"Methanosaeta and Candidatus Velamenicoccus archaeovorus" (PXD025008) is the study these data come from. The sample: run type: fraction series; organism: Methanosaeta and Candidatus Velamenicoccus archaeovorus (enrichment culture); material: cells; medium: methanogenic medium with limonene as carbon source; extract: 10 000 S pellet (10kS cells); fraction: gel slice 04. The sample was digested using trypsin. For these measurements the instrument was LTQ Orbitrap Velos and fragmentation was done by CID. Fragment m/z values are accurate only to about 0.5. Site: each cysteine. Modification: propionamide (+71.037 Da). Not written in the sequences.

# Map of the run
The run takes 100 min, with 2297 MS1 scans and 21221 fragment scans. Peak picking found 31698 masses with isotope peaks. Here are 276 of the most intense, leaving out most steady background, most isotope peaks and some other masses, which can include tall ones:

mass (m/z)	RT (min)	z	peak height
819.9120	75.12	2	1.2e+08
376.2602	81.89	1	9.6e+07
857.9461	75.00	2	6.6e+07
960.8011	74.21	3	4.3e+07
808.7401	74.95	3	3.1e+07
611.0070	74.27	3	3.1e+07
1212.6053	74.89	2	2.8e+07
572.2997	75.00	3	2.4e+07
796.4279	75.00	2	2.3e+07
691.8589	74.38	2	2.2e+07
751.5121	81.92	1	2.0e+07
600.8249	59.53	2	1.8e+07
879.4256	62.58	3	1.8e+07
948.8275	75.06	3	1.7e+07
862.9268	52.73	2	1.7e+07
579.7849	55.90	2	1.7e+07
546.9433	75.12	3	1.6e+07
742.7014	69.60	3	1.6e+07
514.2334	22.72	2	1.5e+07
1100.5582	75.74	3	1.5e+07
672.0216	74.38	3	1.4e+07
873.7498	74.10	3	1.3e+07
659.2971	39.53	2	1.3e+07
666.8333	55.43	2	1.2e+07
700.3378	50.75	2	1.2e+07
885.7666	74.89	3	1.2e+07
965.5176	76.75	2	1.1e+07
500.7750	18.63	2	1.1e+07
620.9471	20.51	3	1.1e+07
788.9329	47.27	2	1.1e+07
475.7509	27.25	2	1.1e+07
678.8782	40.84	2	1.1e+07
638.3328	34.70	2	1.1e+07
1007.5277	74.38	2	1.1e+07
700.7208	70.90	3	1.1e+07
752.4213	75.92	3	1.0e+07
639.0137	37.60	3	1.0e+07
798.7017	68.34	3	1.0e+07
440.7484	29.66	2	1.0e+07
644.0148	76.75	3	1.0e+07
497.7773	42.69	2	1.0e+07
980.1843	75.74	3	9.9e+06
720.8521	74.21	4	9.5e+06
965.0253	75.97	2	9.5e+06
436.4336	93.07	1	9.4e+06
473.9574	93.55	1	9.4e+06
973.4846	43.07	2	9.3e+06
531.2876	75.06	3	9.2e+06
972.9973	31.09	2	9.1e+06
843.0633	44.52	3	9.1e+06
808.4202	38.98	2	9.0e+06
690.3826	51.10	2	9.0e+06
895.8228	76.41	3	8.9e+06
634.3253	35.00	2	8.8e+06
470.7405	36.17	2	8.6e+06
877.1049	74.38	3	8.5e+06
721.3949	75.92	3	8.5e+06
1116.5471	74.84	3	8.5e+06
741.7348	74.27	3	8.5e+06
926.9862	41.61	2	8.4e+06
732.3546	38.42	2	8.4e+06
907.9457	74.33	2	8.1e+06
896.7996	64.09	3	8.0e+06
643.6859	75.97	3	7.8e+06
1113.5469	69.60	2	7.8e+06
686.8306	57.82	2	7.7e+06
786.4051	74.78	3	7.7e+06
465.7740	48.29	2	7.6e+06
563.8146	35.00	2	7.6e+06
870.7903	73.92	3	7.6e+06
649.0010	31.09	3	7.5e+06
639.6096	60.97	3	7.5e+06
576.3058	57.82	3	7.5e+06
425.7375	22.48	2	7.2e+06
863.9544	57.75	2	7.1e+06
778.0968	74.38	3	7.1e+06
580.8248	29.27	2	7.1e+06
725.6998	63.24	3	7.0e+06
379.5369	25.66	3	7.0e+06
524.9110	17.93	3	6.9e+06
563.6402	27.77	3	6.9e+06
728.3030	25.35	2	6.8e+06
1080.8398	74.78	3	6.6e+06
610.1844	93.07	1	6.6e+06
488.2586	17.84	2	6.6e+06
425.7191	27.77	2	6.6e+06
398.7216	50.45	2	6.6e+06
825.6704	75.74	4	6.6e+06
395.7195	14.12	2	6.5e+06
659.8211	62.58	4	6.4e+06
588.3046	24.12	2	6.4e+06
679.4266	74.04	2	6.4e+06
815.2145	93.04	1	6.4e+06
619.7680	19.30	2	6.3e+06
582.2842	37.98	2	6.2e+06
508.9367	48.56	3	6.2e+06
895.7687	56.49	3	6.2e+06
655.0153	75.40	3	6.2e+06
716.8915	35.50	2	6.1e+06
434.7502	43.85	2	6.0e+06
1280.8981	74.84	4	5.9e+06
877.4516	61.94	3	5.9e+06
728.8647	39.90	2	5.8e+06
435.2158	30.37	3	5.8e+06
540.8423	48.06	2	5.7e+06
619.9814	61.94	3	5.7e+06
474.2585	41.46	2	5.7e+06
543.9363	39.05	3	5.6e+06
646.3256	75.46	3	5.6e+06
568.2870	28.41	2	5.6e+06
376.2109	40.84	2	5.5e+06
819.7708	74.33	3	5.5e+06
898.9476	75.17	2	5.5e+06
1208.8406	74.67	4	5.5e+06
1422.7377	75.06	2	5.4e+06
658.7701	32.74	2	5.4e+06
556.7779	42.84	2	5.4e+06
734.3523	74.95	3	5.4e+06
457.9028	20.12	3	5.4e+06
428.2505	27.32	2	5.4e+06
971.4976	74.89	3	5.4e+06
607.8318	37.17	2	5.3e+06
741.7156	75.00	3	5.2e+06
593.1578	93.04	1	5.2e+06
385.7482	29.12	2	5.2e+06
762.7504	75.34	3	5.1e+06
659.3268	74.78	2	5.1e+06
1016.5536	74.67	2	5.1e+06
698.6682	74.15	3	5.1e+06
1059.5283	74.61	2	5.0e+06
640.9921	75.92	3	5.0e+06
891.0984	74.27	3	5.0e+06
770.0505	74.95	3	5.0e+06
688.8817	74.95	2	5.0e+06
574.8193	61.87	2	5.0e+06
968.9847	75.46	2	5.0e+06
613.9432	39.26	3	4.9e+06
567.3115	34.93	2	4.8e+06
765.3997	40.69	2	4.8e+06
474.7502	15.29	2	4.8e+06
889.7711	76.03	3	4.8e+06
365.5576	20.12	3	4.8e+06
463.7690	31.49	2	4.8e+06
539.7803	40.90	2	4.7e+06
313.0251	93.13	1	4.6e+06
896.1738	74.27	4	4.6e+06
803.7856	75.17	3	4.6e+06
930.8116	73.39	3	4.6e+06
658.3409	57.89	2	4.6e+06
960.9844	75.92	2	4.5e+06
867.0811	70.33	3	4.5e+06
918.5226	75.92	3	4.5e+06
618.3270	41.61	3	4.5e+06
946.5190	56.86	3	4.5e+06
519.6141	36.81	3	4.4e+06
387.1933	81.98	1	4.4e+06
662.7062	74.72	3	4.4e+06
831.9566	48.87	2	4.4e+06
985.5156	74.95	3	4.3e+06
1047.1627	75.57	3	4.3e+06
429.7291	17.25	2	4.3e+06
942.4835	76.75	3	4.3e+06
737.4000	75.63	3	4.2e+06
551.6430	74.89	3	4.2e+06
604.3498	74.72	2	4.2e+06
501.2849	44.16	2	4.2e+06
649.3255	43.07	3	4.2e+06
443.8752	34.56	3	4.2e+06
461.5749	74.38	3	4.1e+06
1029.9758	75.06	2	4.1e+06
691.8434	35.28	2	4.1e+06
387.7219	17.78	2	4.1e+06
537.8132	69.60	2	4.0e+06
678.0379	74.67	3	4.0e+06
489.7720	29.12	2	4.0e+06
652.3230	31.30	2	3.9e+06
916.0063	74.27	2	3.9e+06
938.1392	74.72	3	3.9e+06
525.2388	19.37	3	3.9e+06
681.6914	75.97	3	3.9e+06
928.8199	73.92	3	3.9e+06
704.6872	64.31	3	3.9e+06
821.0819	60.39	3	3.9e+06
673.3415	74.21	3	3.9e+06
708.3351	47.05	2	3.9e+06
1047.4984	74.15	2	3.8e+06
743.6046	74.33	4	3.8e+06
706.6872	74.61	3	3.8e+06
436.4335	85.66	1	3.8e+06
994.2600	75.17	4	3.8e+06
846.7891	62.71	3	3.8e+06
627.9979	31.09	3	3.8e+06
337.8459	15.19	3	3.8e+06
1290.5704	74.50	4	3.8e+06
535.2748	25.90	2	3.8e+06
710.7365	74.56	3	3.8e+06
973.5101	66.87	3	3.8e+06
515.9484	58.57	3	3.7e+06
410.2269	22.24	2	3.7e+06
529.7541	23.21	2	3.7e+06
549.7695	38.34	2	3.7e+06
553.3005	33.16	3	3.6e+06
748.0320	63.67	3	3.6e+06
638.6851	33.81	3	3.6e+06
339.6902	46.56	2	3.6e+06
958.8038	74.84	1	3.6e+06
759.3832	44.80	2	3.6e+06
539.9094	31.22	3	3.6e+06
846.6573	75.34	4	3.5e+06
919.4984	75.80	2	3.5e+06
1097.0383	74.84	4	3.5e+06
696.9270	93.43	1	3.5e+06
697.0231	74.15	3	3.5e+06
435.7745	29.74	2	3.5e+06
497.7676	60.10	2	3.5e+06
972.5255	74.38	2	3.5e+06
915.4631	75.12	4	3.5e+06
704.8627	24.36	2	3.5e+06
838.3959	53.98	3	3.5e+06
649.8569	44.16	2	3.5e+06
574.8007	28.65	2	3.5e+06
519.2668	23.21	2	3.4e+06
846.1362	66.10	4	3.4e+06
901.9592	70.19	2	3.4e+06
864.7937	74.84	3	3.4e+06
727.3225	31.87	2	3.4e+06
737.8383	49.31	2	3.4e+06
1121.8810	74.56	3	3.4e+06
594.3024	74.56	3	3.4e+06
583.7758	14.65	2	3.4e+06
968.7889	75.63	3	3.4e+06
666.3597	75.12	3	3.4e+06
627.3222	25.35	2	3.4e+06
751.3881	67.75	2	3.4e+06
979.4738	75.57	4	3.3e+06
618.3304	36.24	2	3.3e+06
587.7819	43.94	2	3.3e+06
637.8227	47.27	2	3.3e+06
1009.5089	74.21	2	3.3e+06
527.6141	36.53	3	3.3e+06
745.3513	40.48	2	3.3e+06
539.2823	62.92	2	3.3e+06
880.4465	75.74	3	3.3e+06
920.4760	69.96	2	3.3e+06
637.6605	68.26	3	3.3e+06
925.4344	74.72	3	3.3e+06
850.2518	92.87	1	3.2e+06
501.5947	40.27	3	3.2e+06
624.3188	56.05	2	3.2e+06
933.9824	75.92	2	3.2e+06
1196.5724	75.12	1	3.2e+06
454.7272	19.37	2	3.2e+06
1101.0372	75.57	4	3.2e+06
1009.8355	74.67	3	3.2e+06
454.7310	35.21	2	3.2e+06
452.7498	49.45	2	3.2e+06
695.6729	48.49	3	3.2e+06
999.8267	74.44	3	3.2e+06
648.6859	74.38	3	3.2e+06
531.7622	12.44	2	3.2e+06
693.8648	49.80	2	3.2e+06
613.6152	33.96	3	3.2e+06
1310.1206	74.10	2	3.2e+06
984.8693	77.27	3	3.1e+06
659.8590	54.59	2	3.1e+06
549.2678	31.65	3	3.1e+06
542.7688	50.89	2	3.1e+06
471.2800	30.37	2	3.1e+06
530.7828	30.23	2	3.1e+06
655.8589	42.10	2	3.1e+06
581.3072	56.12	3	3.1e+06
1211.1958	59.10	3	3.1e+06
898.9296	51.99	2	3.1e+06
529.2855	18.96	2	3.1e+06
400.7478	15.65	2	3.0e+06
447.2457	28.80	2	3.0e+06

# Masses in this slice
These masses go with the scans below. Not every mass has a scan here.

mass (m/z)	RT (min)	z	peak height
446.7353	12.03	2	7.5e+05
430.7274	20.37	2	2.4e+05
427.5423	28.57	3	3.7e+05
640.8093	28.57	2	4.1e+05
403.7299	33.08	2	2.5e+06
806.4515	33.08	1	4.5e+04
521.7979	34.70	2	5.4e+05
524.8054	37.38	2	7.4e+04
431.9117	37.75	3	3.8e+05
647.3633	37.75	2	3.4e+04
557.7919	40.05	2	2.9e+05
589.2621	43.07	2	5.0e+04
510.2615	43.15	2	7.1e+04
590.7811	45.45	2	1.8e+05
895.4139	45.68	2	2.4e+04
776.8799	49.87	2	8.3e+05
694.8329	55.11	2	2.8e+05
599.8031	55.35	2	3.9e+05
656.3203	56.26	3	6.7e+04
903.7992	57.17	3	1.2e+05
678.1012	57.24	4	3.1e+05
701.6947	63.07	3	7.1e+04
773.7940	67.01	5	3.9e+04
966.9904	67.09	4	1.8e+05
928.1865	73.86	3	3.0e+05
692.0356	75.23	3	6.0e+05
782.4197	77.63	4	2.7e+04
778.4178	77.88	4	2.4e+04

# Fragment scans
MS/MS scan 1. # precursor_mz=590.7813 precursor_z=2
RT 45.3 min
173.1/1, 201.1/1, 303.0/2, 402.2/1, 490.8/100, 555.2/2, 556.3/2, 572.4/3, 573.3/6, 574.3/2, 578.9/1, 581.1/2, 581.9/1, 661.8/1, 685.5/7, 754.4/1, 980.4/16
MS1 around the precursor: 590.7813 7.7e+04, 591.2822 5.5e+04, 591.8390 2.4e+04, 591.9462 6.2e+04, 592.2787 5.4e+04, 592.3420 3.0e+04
Ion assignments: a2 at 173.1; y8++ at 490.8; b6-H2O at 685.5; y8 at 980.4
Possible peptides:
  SLPEFEAMEK (prob. 0.90)

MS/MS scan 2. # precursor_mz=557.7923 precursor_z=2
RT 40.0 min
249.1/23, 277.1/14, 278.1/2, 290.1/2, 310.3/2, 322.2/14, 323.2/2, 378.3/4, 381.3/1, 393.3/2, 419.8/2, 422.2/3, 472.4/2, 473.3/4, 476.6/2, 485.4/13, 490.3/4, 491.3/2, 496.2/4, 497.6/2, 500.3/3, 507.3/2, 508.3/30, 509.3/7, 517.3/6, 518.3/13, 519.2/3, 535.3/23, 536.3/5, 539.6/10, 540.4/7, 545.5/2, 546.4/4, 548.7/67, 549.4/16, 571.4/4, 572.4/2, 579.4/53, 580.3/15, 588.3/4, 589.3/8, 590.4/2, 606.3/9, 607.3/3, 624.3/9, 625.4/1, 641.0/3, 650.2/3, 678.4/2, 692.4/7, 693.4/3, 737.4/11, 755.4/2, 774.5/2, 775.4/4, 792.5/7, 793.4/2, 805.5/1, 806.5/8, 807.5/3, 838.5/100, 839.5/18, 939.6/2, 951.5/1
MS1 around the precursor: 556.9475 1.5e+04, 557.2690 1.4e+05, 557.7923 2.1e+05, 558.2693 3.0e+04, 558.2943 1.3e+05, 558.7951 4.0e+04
Ion assignments: a2 at 249.1; b2 at 277.1; b3 at 378.3; b4-H2O at 473.3; y4 at 496.2; precursor-H2O++ at 548.7; y5-H2O at 606.3; y5 at 624.3; y5 M+1 at 625.4; y6 at 737.4; y7 at 838.5; y7 M+1 at 839.5
Possible peptides:
  YITLQDAYK (prob. 0.99)

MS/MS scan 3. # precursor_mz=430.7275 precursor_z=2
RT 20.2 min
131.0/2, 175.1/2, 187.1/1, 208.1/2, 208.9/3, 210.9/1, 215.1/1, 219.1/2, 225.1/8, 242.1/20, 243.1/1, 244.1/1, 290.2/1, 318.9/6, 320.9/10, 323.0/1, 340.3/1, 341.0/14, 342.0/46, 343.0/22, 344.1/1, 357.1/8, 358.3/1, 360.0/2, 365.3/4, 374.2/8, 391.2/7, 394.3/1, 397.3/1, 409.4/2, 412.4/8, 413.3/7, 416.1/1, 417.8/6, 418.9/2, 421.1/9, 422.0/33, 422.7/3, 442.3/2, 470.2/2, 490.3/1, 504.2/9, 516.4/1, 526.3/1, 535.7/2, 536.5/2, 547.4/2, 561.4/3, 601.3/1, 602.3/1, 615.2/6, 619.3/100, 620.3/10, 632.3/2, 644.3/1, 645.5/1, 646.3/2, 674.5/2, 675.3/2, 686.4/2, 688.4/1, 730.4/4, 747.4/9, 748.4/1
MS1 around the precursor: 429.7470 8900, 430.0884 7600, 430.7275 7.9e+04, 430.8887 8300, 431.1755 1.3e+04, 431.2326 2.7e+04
Ion assignments: b2-NH3 at 225.1; b2 at 242.1; b3 at 357.1; b3 M+1 at 358.3; y6-H2O++ at 365.3; y3 at 391.2; precursor-H2O++ at 422.0; b4 at 470.2; y4 at 504.2; y5 at 619.3; y5 M+1 at 620.3; y6-NH3 at 730.4; y6 at 747.4; y6 M+1 at 748.4
Possible peptides:
  IQDLTDR (prob. 0.99)

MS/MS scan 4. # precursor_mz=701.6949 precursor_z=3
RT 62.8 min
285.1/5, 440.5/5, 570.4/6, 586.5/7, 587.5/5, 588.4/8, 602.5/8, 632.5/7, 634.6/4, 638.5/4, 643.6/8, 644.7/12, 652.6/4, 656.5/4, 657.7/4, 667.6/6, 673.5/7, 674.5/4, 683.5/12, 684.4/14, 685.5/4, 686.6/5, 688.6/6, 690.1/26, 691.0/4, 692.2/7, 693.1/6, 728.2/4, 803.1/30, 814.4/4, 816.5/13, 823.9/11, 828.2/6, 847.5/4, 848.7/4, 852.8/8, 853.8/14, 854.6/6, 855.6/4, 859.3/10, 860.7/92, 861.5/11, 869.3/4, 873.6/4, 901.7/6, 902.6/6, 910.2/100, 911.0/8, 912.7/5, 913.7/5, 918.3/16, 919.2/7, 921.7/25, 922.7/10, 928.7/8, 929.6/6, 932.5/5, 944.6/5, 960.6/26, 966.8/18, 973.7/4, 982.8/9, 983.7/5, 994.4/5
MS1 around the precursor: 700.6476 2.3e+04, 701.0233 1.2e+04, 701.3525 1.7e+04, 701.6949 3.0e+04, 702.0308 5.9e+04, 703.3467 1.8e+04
Ion assignments: b3 at 285.1; y17+++ at 644.7; y14++ at 803.1; y15++ at 860.7; y16++ at 910.2; y17++ at 966.8
Possible peptides:
  GNIVDPDEIIKNYGADTLR (prob. 0.40)

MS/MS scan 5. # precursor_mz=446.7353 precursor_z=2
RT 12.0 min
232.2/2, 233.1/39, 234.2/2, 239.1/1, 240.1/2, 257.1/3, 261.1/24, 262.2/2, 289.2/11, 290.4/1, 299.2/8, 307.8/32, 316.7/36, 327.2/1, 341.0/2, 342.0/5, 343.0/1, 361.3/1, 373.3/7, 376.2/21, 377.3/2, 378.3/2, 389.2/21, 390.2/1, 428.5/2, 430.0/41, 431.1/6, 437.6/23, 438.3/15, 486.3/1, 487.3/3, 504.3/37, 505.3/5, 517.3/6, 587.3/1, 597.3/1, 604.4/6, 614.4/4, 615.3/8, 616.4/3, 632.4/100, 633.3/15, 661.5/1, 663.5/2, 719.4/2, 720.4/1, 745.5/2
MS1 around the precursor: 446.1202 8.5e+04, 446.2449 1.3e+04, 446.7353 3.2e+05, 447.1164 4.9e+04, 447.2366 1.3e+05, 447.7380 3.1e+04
Ion assignments: y2 at 232.2; a2 at 233.1; b2 at 261.1; y3 at 289.2; y6-H2O++ at 307.8; y6++ at 316.7; y7++ at 373.3; y4 at 376.2; y4 M+1 at 377.3; b3 at 389.2; b3 M+1 at 390.2; precursor-H2O++ at 437.6; y5-NH3 at 487.3; y5 at 504.3; y5 M+1 at 505.3; b4 at 517.3; b5 at 604.4; y6-H2O at 614.4; y6-NH3 at 615.3; y6-NH3 M+1 at 616.4; y6 at 632.4; y6 M+1 at 633.3; y7 at 745.5
Possible peptides:
  FIQQSGGR (prob. 0.99)

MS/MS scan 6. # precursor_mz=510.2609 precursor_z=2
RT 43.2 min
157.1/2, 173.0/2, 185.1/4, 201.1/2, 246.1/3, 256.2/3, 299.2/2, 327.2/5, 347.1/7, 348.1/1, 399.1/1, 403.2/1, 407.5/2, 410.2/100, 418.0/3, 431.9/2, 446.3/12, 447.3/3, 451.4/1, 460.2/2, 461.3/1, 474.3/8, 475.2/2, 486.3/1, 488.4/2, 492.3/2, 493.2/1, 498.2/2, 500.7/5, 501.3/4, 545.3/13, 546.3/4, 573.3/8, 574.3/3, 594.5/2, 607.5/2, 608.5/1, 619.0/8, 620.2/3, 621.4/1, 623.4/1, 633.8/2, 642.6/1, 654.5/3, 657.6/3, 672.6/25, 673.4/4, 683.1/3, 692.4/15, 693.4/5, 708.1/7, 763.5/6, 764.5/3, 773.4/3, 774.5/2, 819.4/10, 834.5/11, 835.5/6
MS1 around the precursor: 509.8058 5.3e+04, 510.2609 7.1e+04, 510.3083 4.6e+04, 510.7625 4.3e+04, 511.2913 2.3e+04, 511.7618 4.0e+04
Ion assignments: no ion series assigned
Possible peptides: unknown

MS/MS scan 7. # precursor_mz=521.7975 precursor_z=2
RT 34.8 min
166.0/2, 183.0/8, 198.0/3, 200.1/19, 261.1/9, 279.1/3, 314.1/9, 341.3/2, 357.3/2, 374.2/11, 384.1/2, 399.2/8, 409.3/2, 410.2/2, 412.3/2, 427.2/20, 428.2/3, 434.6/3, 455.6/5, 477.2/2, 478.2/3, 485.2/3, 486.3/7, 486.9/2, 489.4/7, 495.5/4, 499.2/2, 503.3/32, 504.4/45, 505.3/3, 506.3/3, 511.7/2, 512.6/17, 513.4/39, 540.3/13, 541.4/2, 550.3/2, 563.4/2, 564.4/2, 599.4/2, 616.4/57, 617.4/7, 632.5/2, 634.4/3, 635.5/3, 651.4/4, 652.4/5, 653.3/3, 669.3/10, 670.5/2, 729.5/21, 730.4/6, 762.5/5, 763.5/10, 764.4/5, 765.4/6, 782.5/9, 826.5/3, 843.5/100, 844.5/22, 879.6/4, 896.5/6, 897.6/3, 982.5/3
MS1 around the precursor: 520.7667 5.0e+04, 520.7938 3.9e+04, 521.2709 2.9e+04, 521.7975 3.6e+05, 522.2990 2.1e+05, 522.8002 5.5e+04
Ion assignments: b2-NH3 at 183.0; b2 at 200.1; y2 at 261.1; b3 at 314.1; y3-NH3 at 357.3; y3 at 374.2; a4 at 399.2; b4 at 427.2; b4 M+1 at 428.2; y4-H2O at 485.2; y4 at 503.3; precursor-H2O++ at 512.6; b5 at 540.3; b5 M+1 at 541.4; y5-NH3 at 599.4; y5 at 616.4; y5 M+1 at 617.4; b6-H2O at 651.4; b6-NH3 at 652.4; b6-NH3 M+1 at 653.3; b6 at 669.3; b6 M+1 at 670.5; y6 at 729.5; y6 M+1 at 730.4; b7-NH3 at 765.4; b7 at 782.5; y7-NH3 at 826.5; y7 at 843.5; y7 M+1 at 844.5; b8-NH3 at 879.6; b8 at 896.5; b8 M+1 at 897.6
Possible peptides:
  AQNLLEINK (prob. 0.99)

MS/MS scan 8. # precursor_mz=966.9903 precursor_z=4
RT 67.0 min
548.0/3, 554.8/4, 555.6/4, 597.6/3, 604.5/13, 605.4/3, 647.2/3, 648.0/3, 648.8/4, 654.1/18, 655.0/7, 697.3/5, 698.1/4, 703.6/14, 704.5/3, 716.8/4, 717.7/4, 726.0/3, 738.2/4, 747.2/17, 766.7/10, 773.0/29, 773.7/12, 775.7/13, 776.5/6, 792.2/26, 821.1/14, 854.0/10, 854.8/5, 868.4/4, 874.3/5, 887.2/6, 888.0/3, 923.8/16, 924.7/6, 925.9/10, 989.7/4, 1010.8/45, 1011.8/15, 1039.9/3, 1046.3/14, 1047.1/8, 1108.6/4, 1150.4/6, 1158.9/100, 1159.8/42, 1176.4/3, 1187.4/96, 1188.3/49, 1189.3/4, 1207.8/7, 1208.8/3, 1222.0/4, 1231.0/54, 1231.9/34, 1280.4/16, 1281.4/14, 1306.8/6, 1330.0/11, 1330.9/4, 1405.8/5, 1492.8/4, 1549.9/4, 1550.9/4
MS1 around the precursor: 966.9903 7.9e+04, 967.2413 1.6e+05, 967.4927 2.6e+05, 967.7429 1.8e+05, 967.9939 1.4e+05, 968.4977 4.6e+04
Ion assignments: b10++ at 554.8; b11++ at 604.5; b12++ at 654.1; b13++ at 703.6; b14++ at 747.2; y21+++ at 773.0; b15++ at 775.7; y22+++ or y6 at 792.2; y23+++ at 821.1; y24+++ at 854.0; b18++ at 923.8; y16++ at 925.9; y18++ at 1010.8; y19++ at 1046.3; b10 at 1108.6; y21++ at 1158.9; y22++ at 1187.4; b11 at 1207.8; b11 M+1 at 1208.8; y23++ or b35+++ at 1231.0; y24++ at 1280.4; b12 at 1306.8; y25++ at 1330.0; b13 at 1405.8; b14 at 1492.8; b15 at 1549.9; b15 M+1 at 1550.9
Possible peptides:
  LRPSSAGYEFVVVSGPQAGLDNDIVVTDADLDNFKR (prob. 0.90)

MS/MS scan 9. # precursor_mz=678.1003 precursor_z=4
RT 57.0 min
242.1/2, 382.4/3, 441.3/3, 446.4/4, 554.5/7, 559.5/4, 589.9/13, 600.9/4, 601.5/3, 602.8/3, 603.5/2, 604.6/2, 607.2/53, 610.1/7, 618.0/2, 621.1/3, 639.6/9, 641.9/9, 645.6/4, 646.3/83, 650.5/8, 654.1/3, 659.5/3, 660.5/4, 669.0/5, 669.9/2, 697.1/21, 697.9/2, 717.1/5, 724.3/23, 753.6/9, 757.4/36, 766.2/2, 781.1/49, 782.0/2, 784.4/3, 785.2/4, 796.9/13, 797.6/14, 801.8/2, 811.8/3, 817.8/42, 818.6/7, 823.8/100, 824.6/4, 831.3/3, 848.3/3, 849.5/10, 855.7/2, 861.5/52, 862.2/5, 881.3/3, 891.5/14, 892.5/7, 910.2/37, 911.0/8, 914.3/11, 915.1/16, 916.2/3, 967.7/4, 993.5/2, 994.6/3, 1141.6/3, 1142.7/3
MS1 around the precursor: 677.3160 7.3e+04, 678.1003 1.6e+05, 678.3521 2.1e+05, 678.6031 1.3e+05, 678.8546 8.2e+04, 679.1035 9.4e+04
Ion assignments: b3 at 242.1; b5 at 441.3; y11++ at 589.9; y17+++ at 607.2; y12++ or y18-H2O+++ at 639.6; y13++ at 697.1; b14++ at 717.1; y7-H2O or y20+++ at 724.3; y14++ at 753.6; y21+++ or b15-H2O++ at 757.4; y22+++ at 781.1; y15++ at 796.9; y23+++ at 823.8; y16++ or y24+++ at 861.5; b9 at 891.5; b9 M+1 at 892.5; y17++ at 910.2; y18++ at 967.7
Possible peptides:
  GAIQAVHVDPESLDVAYTTIGGDKPR (prob. 0.99)

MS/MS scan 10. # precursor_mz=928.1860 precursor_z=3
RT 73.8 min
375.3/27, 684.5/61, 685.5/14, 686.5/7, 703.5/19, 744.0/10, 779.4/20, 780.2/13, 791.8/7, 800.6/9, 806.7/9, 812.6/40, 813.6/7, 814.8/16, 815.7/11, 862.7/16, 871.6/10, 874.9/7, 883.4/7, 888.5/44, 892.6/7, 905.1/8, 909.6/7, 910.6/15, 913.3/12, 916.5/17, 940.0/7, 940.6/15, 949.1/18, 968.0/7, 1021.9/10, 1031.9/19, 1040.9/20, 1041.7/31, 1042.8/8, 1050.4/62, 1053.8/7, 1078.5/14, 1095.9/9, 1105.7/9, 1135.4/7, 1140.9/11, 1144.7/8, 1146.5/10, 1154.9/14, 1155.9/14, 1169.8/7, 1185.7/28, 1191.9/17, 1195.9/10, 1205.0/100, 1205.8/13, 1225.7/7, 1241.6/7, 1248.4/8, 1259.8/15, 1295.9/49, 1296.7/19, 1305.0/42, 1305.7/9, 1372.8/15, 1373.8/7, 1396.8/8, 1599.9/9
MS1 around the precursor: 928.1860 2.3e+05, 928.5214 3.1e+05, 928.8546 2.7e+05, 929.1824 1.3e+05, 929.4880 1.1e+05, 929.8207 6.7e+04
Ion assignments: y3 at 375.3; y6 at 684.5; y6 M+1 at 685.5; b6 at 703.5; b14++ at 744.0; b15++ at 779.4; b7 at 800.6; y7 at 812.6; y7 M+1 at 813.6; b17-H2O++ at 862.7; b17++ at 871.6; y17++ at 905.1; b18-H2O++ at 913.3; y8 at 940.6; y20++ at 1040.9; y9 at 1041.7; y9 M+1 at 1042.8; b20++ at 1050.4; y21-H2O++ at 1095.9; b11 or b22-H2O++ at 1146.5; y10 at 1154.9; b23-H2O++ at 1195.9; b23++ at 1205.0; y11 at 1225.7; b24++ at 1248.4; b12 at 1259.8; b25-H2O++ at 1295.9; b25++ at 1305.0; b13 at 1372.8; b13 M+1 at 1373.8
Possible peptides:
  LVFSQQPSSTAIINAALTQQPIVSIR (prob. 0.99)

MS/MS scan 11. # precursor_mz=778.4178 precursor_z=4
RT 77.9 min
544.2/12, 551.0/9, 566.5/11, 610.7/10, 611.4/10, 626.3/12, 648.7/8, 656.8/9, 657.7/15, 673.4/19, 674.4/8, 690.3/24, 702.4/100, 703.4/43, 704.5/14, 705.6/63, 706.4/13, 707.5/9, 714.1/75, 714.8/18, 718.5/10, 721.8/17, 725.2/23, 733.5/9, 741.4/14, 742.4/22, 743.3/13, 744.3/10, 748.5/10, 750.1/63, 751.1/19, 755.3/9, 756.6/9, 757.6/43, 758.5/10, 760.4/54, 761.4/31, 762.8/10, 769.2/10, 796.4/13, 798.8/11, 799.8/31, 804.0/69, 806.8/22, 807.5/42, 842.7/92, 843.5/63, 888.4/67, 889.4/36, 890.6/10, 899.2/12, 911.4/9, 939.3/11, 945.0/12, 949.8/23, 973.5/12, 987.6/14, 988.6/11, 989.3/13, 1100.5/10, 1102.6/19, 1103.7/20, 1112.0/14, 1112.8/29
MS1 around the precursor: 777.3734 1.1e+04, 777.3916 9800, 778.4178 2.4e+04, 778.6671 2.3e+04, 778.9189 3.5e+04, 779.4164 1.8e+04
Ion assignments: b6 at 673.4; b6 M+1 at 674.4; y6 at 702.4; y6 M+1 at 703.4; y12++ at 714.1; b14++ at 750.1; y13++ at 757.6; b15++ at 799.8; y15++ at 842.7; y7 at 888.4; y7 M+1 at 889.4; y16++ at 899.2; y17++ at 949.8; y8 or b9 at 987.6; b10 at 1100.5; y9 at 1102.6
Possible peptides:
  FMPLALAENLLTIAVSNPLDVWPTEDIK (prob. 0.99)

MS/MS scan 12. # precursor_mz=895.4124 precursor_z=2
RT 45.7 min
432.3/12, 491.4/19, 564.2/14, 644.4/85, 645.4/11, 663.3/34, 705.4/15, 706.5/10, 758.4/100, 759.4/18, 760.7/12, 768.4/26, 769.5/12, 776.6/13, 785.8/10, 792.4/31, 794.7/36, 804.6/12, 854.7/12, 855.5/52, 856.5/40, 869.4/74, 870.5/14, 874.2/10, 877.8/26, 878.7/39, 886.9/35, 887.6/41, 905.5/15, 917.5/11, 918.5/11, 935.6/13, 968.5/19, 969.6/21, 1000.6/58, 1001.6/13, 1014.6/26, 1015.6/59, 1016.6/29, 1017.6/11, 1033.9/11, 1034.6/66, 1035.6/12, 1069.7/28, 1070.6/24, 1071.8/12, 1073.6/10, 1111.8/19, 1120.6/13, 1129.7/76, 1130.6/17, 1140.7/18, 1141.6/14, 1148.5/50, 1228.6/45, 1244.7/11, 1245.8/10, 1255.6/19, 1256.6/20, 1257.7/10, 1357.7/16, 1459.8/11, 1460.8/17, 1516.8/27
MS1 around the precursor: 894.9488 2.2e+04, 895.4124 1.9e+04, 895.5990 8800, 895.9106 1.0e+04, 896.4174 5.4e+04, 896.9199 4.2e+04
Ion assignments: y4 at 491.4; y6 at 768.4; y6 M+1 at 769.5; y14++ at 794.7; y7 at 855.5; b9-H2O at 917.5; b9 at 935.6; y8 at 968.5; y9 at 1069.7; y9 M+1 at 1070.6; y10 at 1140.7; y10 M+1 at 1141.6; y11 at 1255.6; y13 at 1459.8
Possible peptides:
  MAQGFDATLSNYSQTR (prob. 0.90)

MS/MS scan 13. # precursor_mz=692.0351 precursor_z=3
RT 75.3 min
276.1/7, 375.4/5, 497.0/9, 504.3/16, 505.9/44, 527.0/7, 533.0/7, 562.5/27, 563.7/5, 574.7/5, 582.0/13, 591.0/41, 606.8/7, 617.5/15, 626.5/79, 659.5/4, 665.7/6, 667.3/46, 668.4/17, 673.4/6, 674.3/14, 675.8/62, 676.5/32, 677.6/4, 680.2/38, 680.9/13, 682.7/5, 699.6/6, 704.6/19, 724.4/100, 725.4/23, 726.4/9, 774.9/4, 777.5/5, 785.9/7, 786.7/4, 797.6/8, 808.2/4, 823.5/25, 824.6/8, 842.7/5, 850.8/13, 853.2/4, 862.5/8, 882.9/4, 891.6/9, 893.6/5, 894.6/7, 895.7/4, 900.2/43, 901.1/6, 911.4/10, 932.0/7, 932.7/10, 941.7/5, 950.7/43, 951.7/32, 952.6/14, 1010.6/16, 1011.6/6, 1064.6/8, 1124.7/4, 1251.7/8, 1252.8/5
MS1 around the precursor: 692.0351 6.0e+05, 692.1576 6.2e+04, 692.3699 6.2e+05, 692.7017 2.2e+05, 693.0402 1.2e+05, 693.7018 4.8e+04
Ion assignments: y2 at 276.1; y3 at 375.4; b11-H2O++ at 497.0; y4 at 504.3; b11++ at 505.9; y10++ at 533.0; b12++ at 562.5; b13-H2O++ at 582.0; b13++ at 591.0; b14-H2O++ at 617.5; b14++ at 626.5; y5 at 667.3; y5 M+1 at 668.4; b15++ at 675.8; b16++ at 704.6; y6 at 724.4; y6 M+1 at 725.4; b9 at 797.6; y7 at 823.5; b18++ at 850.8; y17++ at 853.2; y8 at 894.6; y8 M+1 at 895.7; b19++ at 900.2; b10 at 911.4; b20-H2O++ at 941.7; b20++ at 950.7; b11 at 1010.6; b11 M+1 at 1011.6; y10 at 1064.6; b14 at 1251.7; b14 M+1 at 1252.8
Possible peptides:
  QAAVGDALANVLGAVGYEVTR (prob. 0.99)

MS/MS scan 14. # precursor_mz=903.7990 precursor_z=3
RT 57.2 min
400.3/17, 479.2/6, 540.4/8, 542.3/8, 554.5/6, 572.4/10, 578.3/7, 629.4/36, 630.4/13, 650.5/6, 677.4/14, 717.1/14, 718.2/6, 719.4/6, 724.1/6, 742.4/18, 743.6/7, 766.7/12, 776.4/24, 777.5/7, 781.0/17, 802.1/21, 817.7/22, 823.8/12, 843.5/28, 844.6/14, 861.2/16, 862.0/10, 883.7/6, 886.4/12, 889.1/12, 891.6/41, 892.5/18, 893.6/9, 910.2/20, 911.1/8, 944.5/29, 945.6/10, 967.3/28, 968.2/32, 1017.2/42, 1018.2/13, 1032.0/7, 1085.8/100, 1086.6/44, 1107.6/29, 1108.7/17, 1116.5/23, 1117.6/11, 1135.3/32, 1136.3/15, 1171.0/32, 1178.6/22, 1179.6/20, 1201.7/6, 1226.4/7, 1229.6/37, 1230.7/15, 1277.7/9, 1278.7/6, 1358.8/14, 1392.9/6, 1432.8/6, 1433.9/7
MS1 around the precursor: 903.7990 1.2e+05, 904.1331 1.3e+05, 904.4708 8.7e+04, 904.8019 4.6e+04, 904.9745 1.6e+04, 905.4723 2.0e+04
The same neutral mass as scan 9, at another charge and at about the same time. The peaks in common include that scan's b9, b14++, y17++, y18++, y22+++ and y23+++.
Ion assignments: y3 at 400.3; b6 at 540.4; y5 at 572.4; y6 at 629.4; y6 M+1 at 630.4; b13-H2O++ at 650.5; b7 at 677.4; b14++ at 717.1; y20+++ at 724.1; y7 at 742.4; y7 M+1 at 743.6; b15++ at 766.7; b8 at 776.4; b8 M+1 at 777.5; y22+++ at 781.0; b16++ at 802.1; y23+++ at 823.8; y8 at 843.5; y8 M+1 at 844.6; y24+++ or y16++ at 861.2; b17++ at 883.7; b9 at 891.6; b9 M+1 at 892.5; y17++ at 910.2; y9 at 944.5; y9 M+1 at 945.6; y18++ at 967.3; y19++ at 1017.2; b20-H2O++ at 1032.0; y20++ at 1085.8; y10 at 1107.6; y10 M+1 at 1108.7; y21++ at 1135.3; y22++ at 1171.0; y11 at 1178.6; y11 M+1 at 1179.6; y12 at 1277.7; y12 M+1 at 1278.7; y13 at 1392.9; b14 at 1432.8
Possible peptides:
  GAIQAVHVDPESLDVAYTTIGGDKPR (prob. 0.99)

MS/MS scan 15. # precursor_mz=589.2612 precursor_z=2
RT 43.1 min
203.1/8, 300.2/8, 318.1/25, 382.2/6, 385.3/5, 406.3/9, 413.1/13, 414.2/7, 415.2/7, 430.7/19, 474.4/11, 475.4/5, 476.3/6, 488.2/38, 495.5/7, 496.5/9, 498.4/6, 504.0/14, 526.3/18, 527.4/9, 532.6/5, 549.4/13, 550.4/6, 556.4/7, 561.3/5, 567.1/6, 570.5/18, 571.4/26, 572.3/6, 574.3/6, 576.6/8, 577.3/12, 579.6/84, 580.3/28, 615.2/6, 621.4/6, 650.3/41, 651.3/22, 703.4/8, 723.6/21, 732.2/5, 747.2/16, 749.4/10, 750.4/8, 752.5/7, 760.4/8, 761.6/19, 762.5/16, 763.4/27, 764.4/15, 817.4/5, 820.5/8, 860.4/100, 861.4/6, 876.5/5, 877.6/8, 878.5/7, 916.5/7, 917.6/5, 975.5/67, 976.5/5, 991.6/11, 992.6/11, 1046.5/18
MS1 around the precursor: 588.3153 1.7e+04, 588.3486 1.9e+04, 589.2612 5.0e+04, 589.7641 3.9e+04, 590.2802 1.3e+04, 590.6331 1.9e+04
Ion assignments: b2 at 203.1; b3-H2O at 300.2; b3 at 318.1; y6++ at 382.2; b4 at 415.2; y7++ at 430.7; y4 at 476.3; y8++ at 488.2; y5 at 577.3; y6 at 763.4; y6 M+1 at 764.4; b7 at 817.4; y7 at 860.4; y7 M+1 at 861.4; b8 at 916.5; y8 at 975.5; y8 M+1 at 976.5; y9 at 1046.5
Possible peptides:
  MADPWTDVDK (prob. 0.99)

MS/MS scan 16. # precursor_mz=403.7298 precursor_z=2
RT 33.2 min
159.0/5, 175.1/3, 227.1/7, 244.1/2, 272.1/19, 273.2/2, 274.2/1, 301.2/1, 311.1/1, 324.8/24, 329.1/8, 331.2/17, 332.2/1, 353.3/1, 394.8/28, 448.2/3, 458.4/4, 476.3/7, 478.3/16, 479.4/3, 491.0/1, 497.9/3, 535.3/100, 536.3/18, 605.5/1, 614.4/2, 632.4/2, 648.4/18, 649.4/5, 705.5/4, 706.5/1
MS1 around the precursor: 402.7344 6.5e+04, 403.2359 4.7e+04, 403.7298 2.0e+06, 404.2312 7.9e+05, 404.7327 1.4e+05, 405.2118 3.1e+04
Ion assignments: b2 at 159.0; y1 at 175.1; a3 at 244.1; b3 at 272.1; y6++ at 324.8; b4 at 329.1; y3 at 331.2; precursor-H2O++ at 394.8; a5 at 448.2; b5-H2O at 458.4; b5 at 476.3; y4 at 478.3; y4 M+1 at 479.4; y5 at 535.3; y5 M+1 at 536.3; y6 at 648.4; y6 M+1 at 649.4; y7 at 705.5; y7 M+1 at 706.5
Possible peptides:
  TGIGFGVR (prob. 0.99)

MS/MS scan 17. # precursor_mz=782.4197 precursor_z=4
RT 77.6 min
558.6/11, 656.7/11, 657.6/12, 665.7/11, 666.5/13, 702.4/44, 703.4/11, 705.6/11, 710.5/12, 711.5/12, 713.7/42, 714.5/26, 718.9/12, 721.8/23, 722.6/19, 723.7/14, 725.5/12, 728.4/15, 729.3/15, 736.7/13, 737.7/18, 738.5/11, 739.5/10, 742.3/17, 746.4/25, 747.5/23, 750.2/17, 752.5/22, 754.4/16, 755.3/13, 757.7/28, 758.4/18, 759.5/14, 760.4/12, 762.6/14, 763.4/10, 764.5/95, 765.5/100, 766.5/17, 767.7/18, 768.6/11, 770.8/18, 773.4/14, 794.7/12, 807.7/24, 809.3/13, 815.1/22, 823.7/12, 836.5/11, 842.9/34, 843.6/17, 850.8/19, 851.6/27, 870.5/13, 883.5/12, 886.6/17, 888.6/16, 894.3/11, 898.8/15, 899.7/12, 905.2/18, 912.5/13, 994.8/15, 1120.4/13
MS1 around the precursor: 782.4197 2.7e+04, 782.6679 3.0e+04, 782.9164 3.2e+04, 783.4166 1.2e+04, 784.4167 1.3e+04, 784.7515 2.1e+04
Compared with scan 11, this peptide measures about 16.01 Da heavier. Recurring here: that scan's y6, y7 and y15++.
Ion assignments: y6 at 702.4; y6 M+1 at 703.4; y15++ at 842.9; y7 at 888.6
Possible peptides:
  FM(ox)PLALAENLLTIAVSNPLDVWPTEDIK (prob. 0.90)

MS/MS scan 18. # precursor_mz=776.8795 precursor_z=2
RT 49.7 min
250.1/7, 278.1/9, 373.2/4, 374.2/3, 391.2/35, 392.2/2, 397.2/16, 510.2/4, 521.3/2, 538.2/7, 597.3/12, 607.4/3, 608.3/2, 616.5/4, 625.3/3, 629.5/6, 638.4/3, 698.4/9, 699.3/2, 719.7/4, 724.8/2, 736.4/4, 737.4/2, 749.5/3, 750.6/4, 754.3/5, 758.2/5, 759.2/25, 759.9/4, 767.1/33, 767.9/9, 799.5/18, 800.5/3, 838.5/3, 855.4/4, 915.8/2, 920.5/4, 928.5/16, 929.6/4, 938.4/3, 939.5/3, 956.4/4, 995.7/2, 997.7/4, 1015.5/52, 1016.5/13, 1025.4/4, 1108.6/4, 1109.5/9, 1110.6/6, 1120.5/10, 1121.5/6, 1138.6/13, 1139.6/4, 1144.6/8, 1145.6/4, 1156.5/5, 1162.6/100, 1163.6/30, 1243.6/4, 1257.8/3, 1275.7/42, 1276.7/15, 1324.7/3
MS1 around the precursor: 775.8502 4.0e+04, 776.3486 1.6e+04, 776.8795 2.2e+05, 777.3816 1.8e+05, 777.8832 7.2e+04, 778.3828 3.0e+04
Ion assignments: no ion series assigned
Possible peptides: no reliable match

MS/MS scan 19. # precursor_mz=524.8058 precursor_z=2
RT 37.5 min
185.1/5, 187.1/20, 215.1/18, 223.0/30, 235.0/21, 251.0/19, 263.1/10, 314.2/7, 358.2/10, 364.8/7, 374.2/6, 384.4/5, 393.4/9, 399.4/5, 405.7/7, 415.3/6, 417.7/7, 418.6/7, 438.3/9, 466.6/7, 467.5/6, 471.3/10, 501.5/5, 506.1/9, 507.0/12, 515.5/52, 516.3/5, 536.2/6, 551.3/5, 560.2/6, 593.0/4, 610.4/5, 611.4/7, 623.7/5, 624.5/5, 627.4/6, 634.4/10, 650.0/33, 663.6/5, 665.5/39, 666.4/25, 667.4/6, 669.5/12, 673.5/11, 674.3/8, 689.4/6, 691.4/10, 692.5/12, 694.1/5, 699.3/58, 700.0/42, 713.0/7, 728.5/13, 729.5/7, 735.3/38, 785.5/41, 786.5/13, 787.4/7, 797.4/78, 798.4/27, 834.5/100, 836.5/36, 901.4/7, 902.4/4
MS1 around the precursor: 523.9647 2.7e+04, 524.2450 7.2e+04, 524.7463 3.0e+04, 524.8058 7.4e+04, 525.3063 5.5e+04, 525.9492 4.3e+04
Ion assignments: a2 at 187.1; b2 at 215.1; b3 at 314.2; y3 at 358.2; b4 at 415.3; y7++ at 417.7; y4 at 471.3; precursor-H2O++ at 515.5; b5-H2O at 560.2; y5 at 634.4; b6 at 691.4; y6 at 735.3; y7 at 834.5
Possible peptides:
  TIVTYLNPK (prob. 0.99)

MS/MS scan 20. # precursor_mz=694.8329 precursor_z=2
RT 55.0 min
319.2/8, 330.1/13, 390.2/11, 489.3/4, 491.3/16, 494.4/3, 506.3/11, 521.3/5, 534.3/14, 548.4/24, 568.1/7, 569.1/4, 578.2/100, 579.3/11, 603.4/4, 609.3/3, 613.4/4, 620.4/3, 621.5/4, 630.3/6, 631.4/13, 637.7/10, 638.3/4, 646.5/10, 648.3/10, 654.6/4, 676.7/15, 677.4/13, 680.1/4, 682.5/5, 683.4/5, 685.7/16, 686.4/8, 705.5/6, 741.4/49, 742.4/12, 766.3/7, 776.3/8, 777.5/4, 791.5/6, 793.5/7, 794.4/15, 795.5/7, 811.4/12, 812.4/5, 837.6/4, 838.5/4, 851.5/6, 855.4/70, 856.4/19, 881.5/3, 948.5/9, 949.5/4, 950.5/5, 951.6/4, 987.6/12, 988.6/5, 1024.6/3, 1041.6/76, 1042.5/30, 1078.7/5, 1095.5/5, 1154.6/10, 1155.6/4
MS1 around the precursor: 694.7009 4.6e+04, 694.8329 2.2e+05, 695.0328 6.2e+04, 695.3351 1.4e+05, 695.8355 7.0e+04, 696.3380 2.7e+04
Ion assignments: y3 at 319.2; b3-H2O at 330.1; y4 at 390.2; y5 at 491.3; a4 at 506.3; y9++ at 521.3; b4 at 534.3; y6 at 578.2; y6 M+1 at 579.3; a5 at 620.4; y11++ at 621.5; b5-H2O at 630.3; b5-NH3 at 631.4; b5 at 648.3; precursor-H2O++ at 685.7; y7 at 741.4; y7 M+1 at 742.4; b6-H2O at 793.5; b6-NH3 at 794.4; b6-NH3 M+1 at 795.5; b6 at 811.4; b6 M+1 at 812.4; y8 at 855.4; y8 M+1 at 856.4; b7-NH3 at 881.5; y9 at 1041.6; y9 M+1 at 1042.5; y10 at 1154.6; y10 M+1 at 1155.6
Possible peptides:
  FSIWNYSTAGSR (prob. 0.99)

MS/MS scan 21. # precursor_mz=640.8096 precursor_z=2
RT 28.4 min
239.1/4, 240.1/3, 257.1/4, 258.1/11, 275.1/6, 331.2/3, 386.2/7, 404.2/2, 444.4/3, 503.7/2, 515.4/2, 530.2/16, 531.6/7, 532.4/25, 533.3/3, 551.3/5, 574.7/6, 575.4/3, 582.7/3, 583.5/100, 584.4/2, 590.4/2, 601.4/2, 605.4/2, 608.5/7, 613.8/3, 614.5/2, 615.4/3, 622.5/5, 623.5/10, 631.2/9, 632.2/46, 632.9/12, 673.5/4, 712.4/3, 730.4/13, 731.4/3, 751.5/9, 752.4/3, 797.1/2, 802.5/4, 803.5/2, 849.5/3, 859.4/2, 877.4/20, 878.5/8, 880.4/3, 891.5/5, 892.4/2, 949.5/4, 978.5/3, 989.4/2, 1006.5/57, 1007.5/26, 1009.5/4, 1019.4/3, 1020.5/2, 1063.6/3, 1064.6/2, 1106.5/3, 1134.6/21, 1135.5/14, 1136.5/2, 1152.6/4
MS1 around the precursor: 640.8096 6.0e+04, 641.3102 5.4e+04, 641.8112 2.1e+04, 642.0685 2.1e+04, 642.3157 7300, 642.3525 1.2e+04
Ion assignments: y2 at 275.1; y3-H2O at 386.2; y3 at 404.2; b4 at 530.2; y4 at 551.3; y9++ at 583.5; a5 at 615.4; precursor-H2O++ at 632.2; b6-H2O at 712.4; b6 at 730.4; b6 M+1 at 731.4; y6 at 751.5; y6 M+1 at 752.4; b7-H2O at 859.4; b7 at 877.4; b7 M+1 at 878.5; y7 at 880.4; a8 at 978.5; b8-NH3 at 989.4; b8 at 1006.5; b8 M+1 at 1007.5; y8 at 1009.5; b9 at 1134.6; b9 M+1 at 1135.5
Possible peptides:
  DREELSFEQK (prob. 0.99)

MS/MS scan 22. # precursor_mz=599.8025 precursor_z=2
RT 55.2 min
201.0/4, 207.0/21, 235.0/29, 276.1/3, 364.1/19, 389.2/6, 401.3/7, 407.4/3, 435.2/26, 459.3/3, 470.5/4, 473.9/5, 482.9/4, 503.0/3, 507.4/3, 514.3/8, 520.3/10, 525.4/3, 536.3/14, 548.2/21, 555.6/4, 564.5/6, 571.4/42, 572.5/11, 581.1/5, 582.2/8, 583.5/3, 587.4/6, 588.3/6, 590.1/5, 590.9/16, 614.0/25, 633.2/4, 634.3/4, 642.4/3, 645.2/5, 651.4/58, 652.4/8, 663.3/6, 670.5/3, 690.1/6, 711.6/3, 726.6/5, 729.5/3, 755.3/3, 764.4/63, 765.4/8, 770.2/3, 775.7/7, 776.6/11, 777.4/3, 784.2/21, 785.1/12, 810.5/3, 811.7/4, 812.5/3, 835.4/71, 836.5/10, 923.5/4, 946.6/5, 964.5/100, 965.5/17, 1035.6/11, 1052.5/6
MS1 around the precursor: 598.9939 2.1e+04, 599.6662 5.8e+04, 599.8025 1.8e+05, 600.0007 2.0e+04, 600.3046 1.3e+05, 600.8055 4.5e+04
Ion assignments: a2 at 207.0; b2 at 235.0; y2 at 276.1; b3 at 364.1; y3 at 389.2; b4 at 435.2; y8++ at 482.9; a5 at 520.3; y4 at 536.3; b5 at 548.2; precursor-H2O++ at 590.9; y5 at 651.4; y5 M+1 at 652.4; b6 at 663.3; y6 at 764.4; y6 M+1 at 765.4; y7 at 835.4; y7 M+1 at 836.5; b8 at 923.5; y8-H2O at 946.6; y8 at 964.5; y8 M+1 at 965.5; y9 at 1035.6; b9 at 1052.5
Possible peptides:
  YAEAIDFLEK (prob. 0.99)

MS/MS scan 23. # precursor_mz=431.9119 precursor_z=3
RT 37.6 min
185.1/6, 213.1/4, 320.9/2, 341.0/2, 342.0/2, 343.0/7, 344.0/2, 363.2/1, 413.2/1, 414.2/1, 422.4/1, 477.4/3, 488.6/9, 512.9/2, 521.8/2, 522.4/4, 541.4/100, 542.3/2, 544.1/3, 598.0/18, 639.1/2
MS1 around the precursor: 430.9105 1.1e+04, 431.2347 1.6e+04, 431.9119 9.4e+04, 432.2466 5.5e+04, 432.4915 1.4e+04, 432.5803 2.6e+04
Ion assignments: a2 at 185.1; b2 at 213.1; y8++ at 477.4; y9++ at 512.9; y10++ at 541.4; y11++ at 598.0
Possible peptides:
  VLGAGEKPTFFK (prob. 0.98)

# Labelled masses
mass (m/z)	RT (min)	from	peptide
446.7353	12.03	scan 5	FIQQSGGR
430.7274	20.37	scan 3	IQDLTDR
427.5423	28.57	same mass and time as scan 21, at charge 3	DREELSFEQK
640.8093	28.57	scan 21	DREELSFEQK
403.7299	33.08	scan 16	TGIGFGVR
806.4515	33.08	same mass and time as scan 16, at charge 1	TGIGFGVR
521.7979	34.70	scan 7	AQNLLEINK
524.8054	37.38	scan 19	TIVTYLNPK
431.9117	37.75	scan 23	VLGAGEKPTFFK
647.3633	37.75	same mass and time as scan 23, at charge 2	VLGAGEKPTFFK
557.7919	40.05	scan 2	YITLQDAYK
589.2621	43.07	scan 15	MADPWTDVDK
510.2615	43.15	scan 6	no label
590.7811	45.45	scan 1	SLPEFEAMEK
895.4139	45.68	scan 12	MAQGFDATLSNYSQTR
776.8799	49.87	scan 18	no label
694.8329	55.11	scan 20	FSIWNYSTAGSR
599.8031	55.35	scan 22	YAEAIDFLEK
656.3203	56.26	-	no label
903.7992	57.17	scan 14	GAIQAVHVDPESLDVAYTTIGGDKPR
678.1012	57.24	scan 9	GAIQAVHVDPESLDVAYTTIGGDKPR
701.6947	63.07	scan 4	GNIVDPDEIIKNYGADTLR (only a guess)
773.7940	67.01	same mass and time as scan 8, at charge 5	LRPSSAGYEFVVVSGPQAGLDNDIVVTDADLDNFKR
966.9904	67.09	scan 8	LRPSSAGYEFVVVSGPQAGLDNDIVVTDADLDNFKR
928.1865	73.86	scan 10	LVFSQQPSSTAIINAALTQQPIVSIR
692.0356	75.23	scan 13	QAAVGDALANVLGAVGYEVTR
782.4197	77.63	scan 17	FM(ox)PLALAENLLTIAVSNPLDVWPTEDIK
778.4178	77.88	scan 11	FMPLALAENLLTIAVSNPLDVWPTEDIK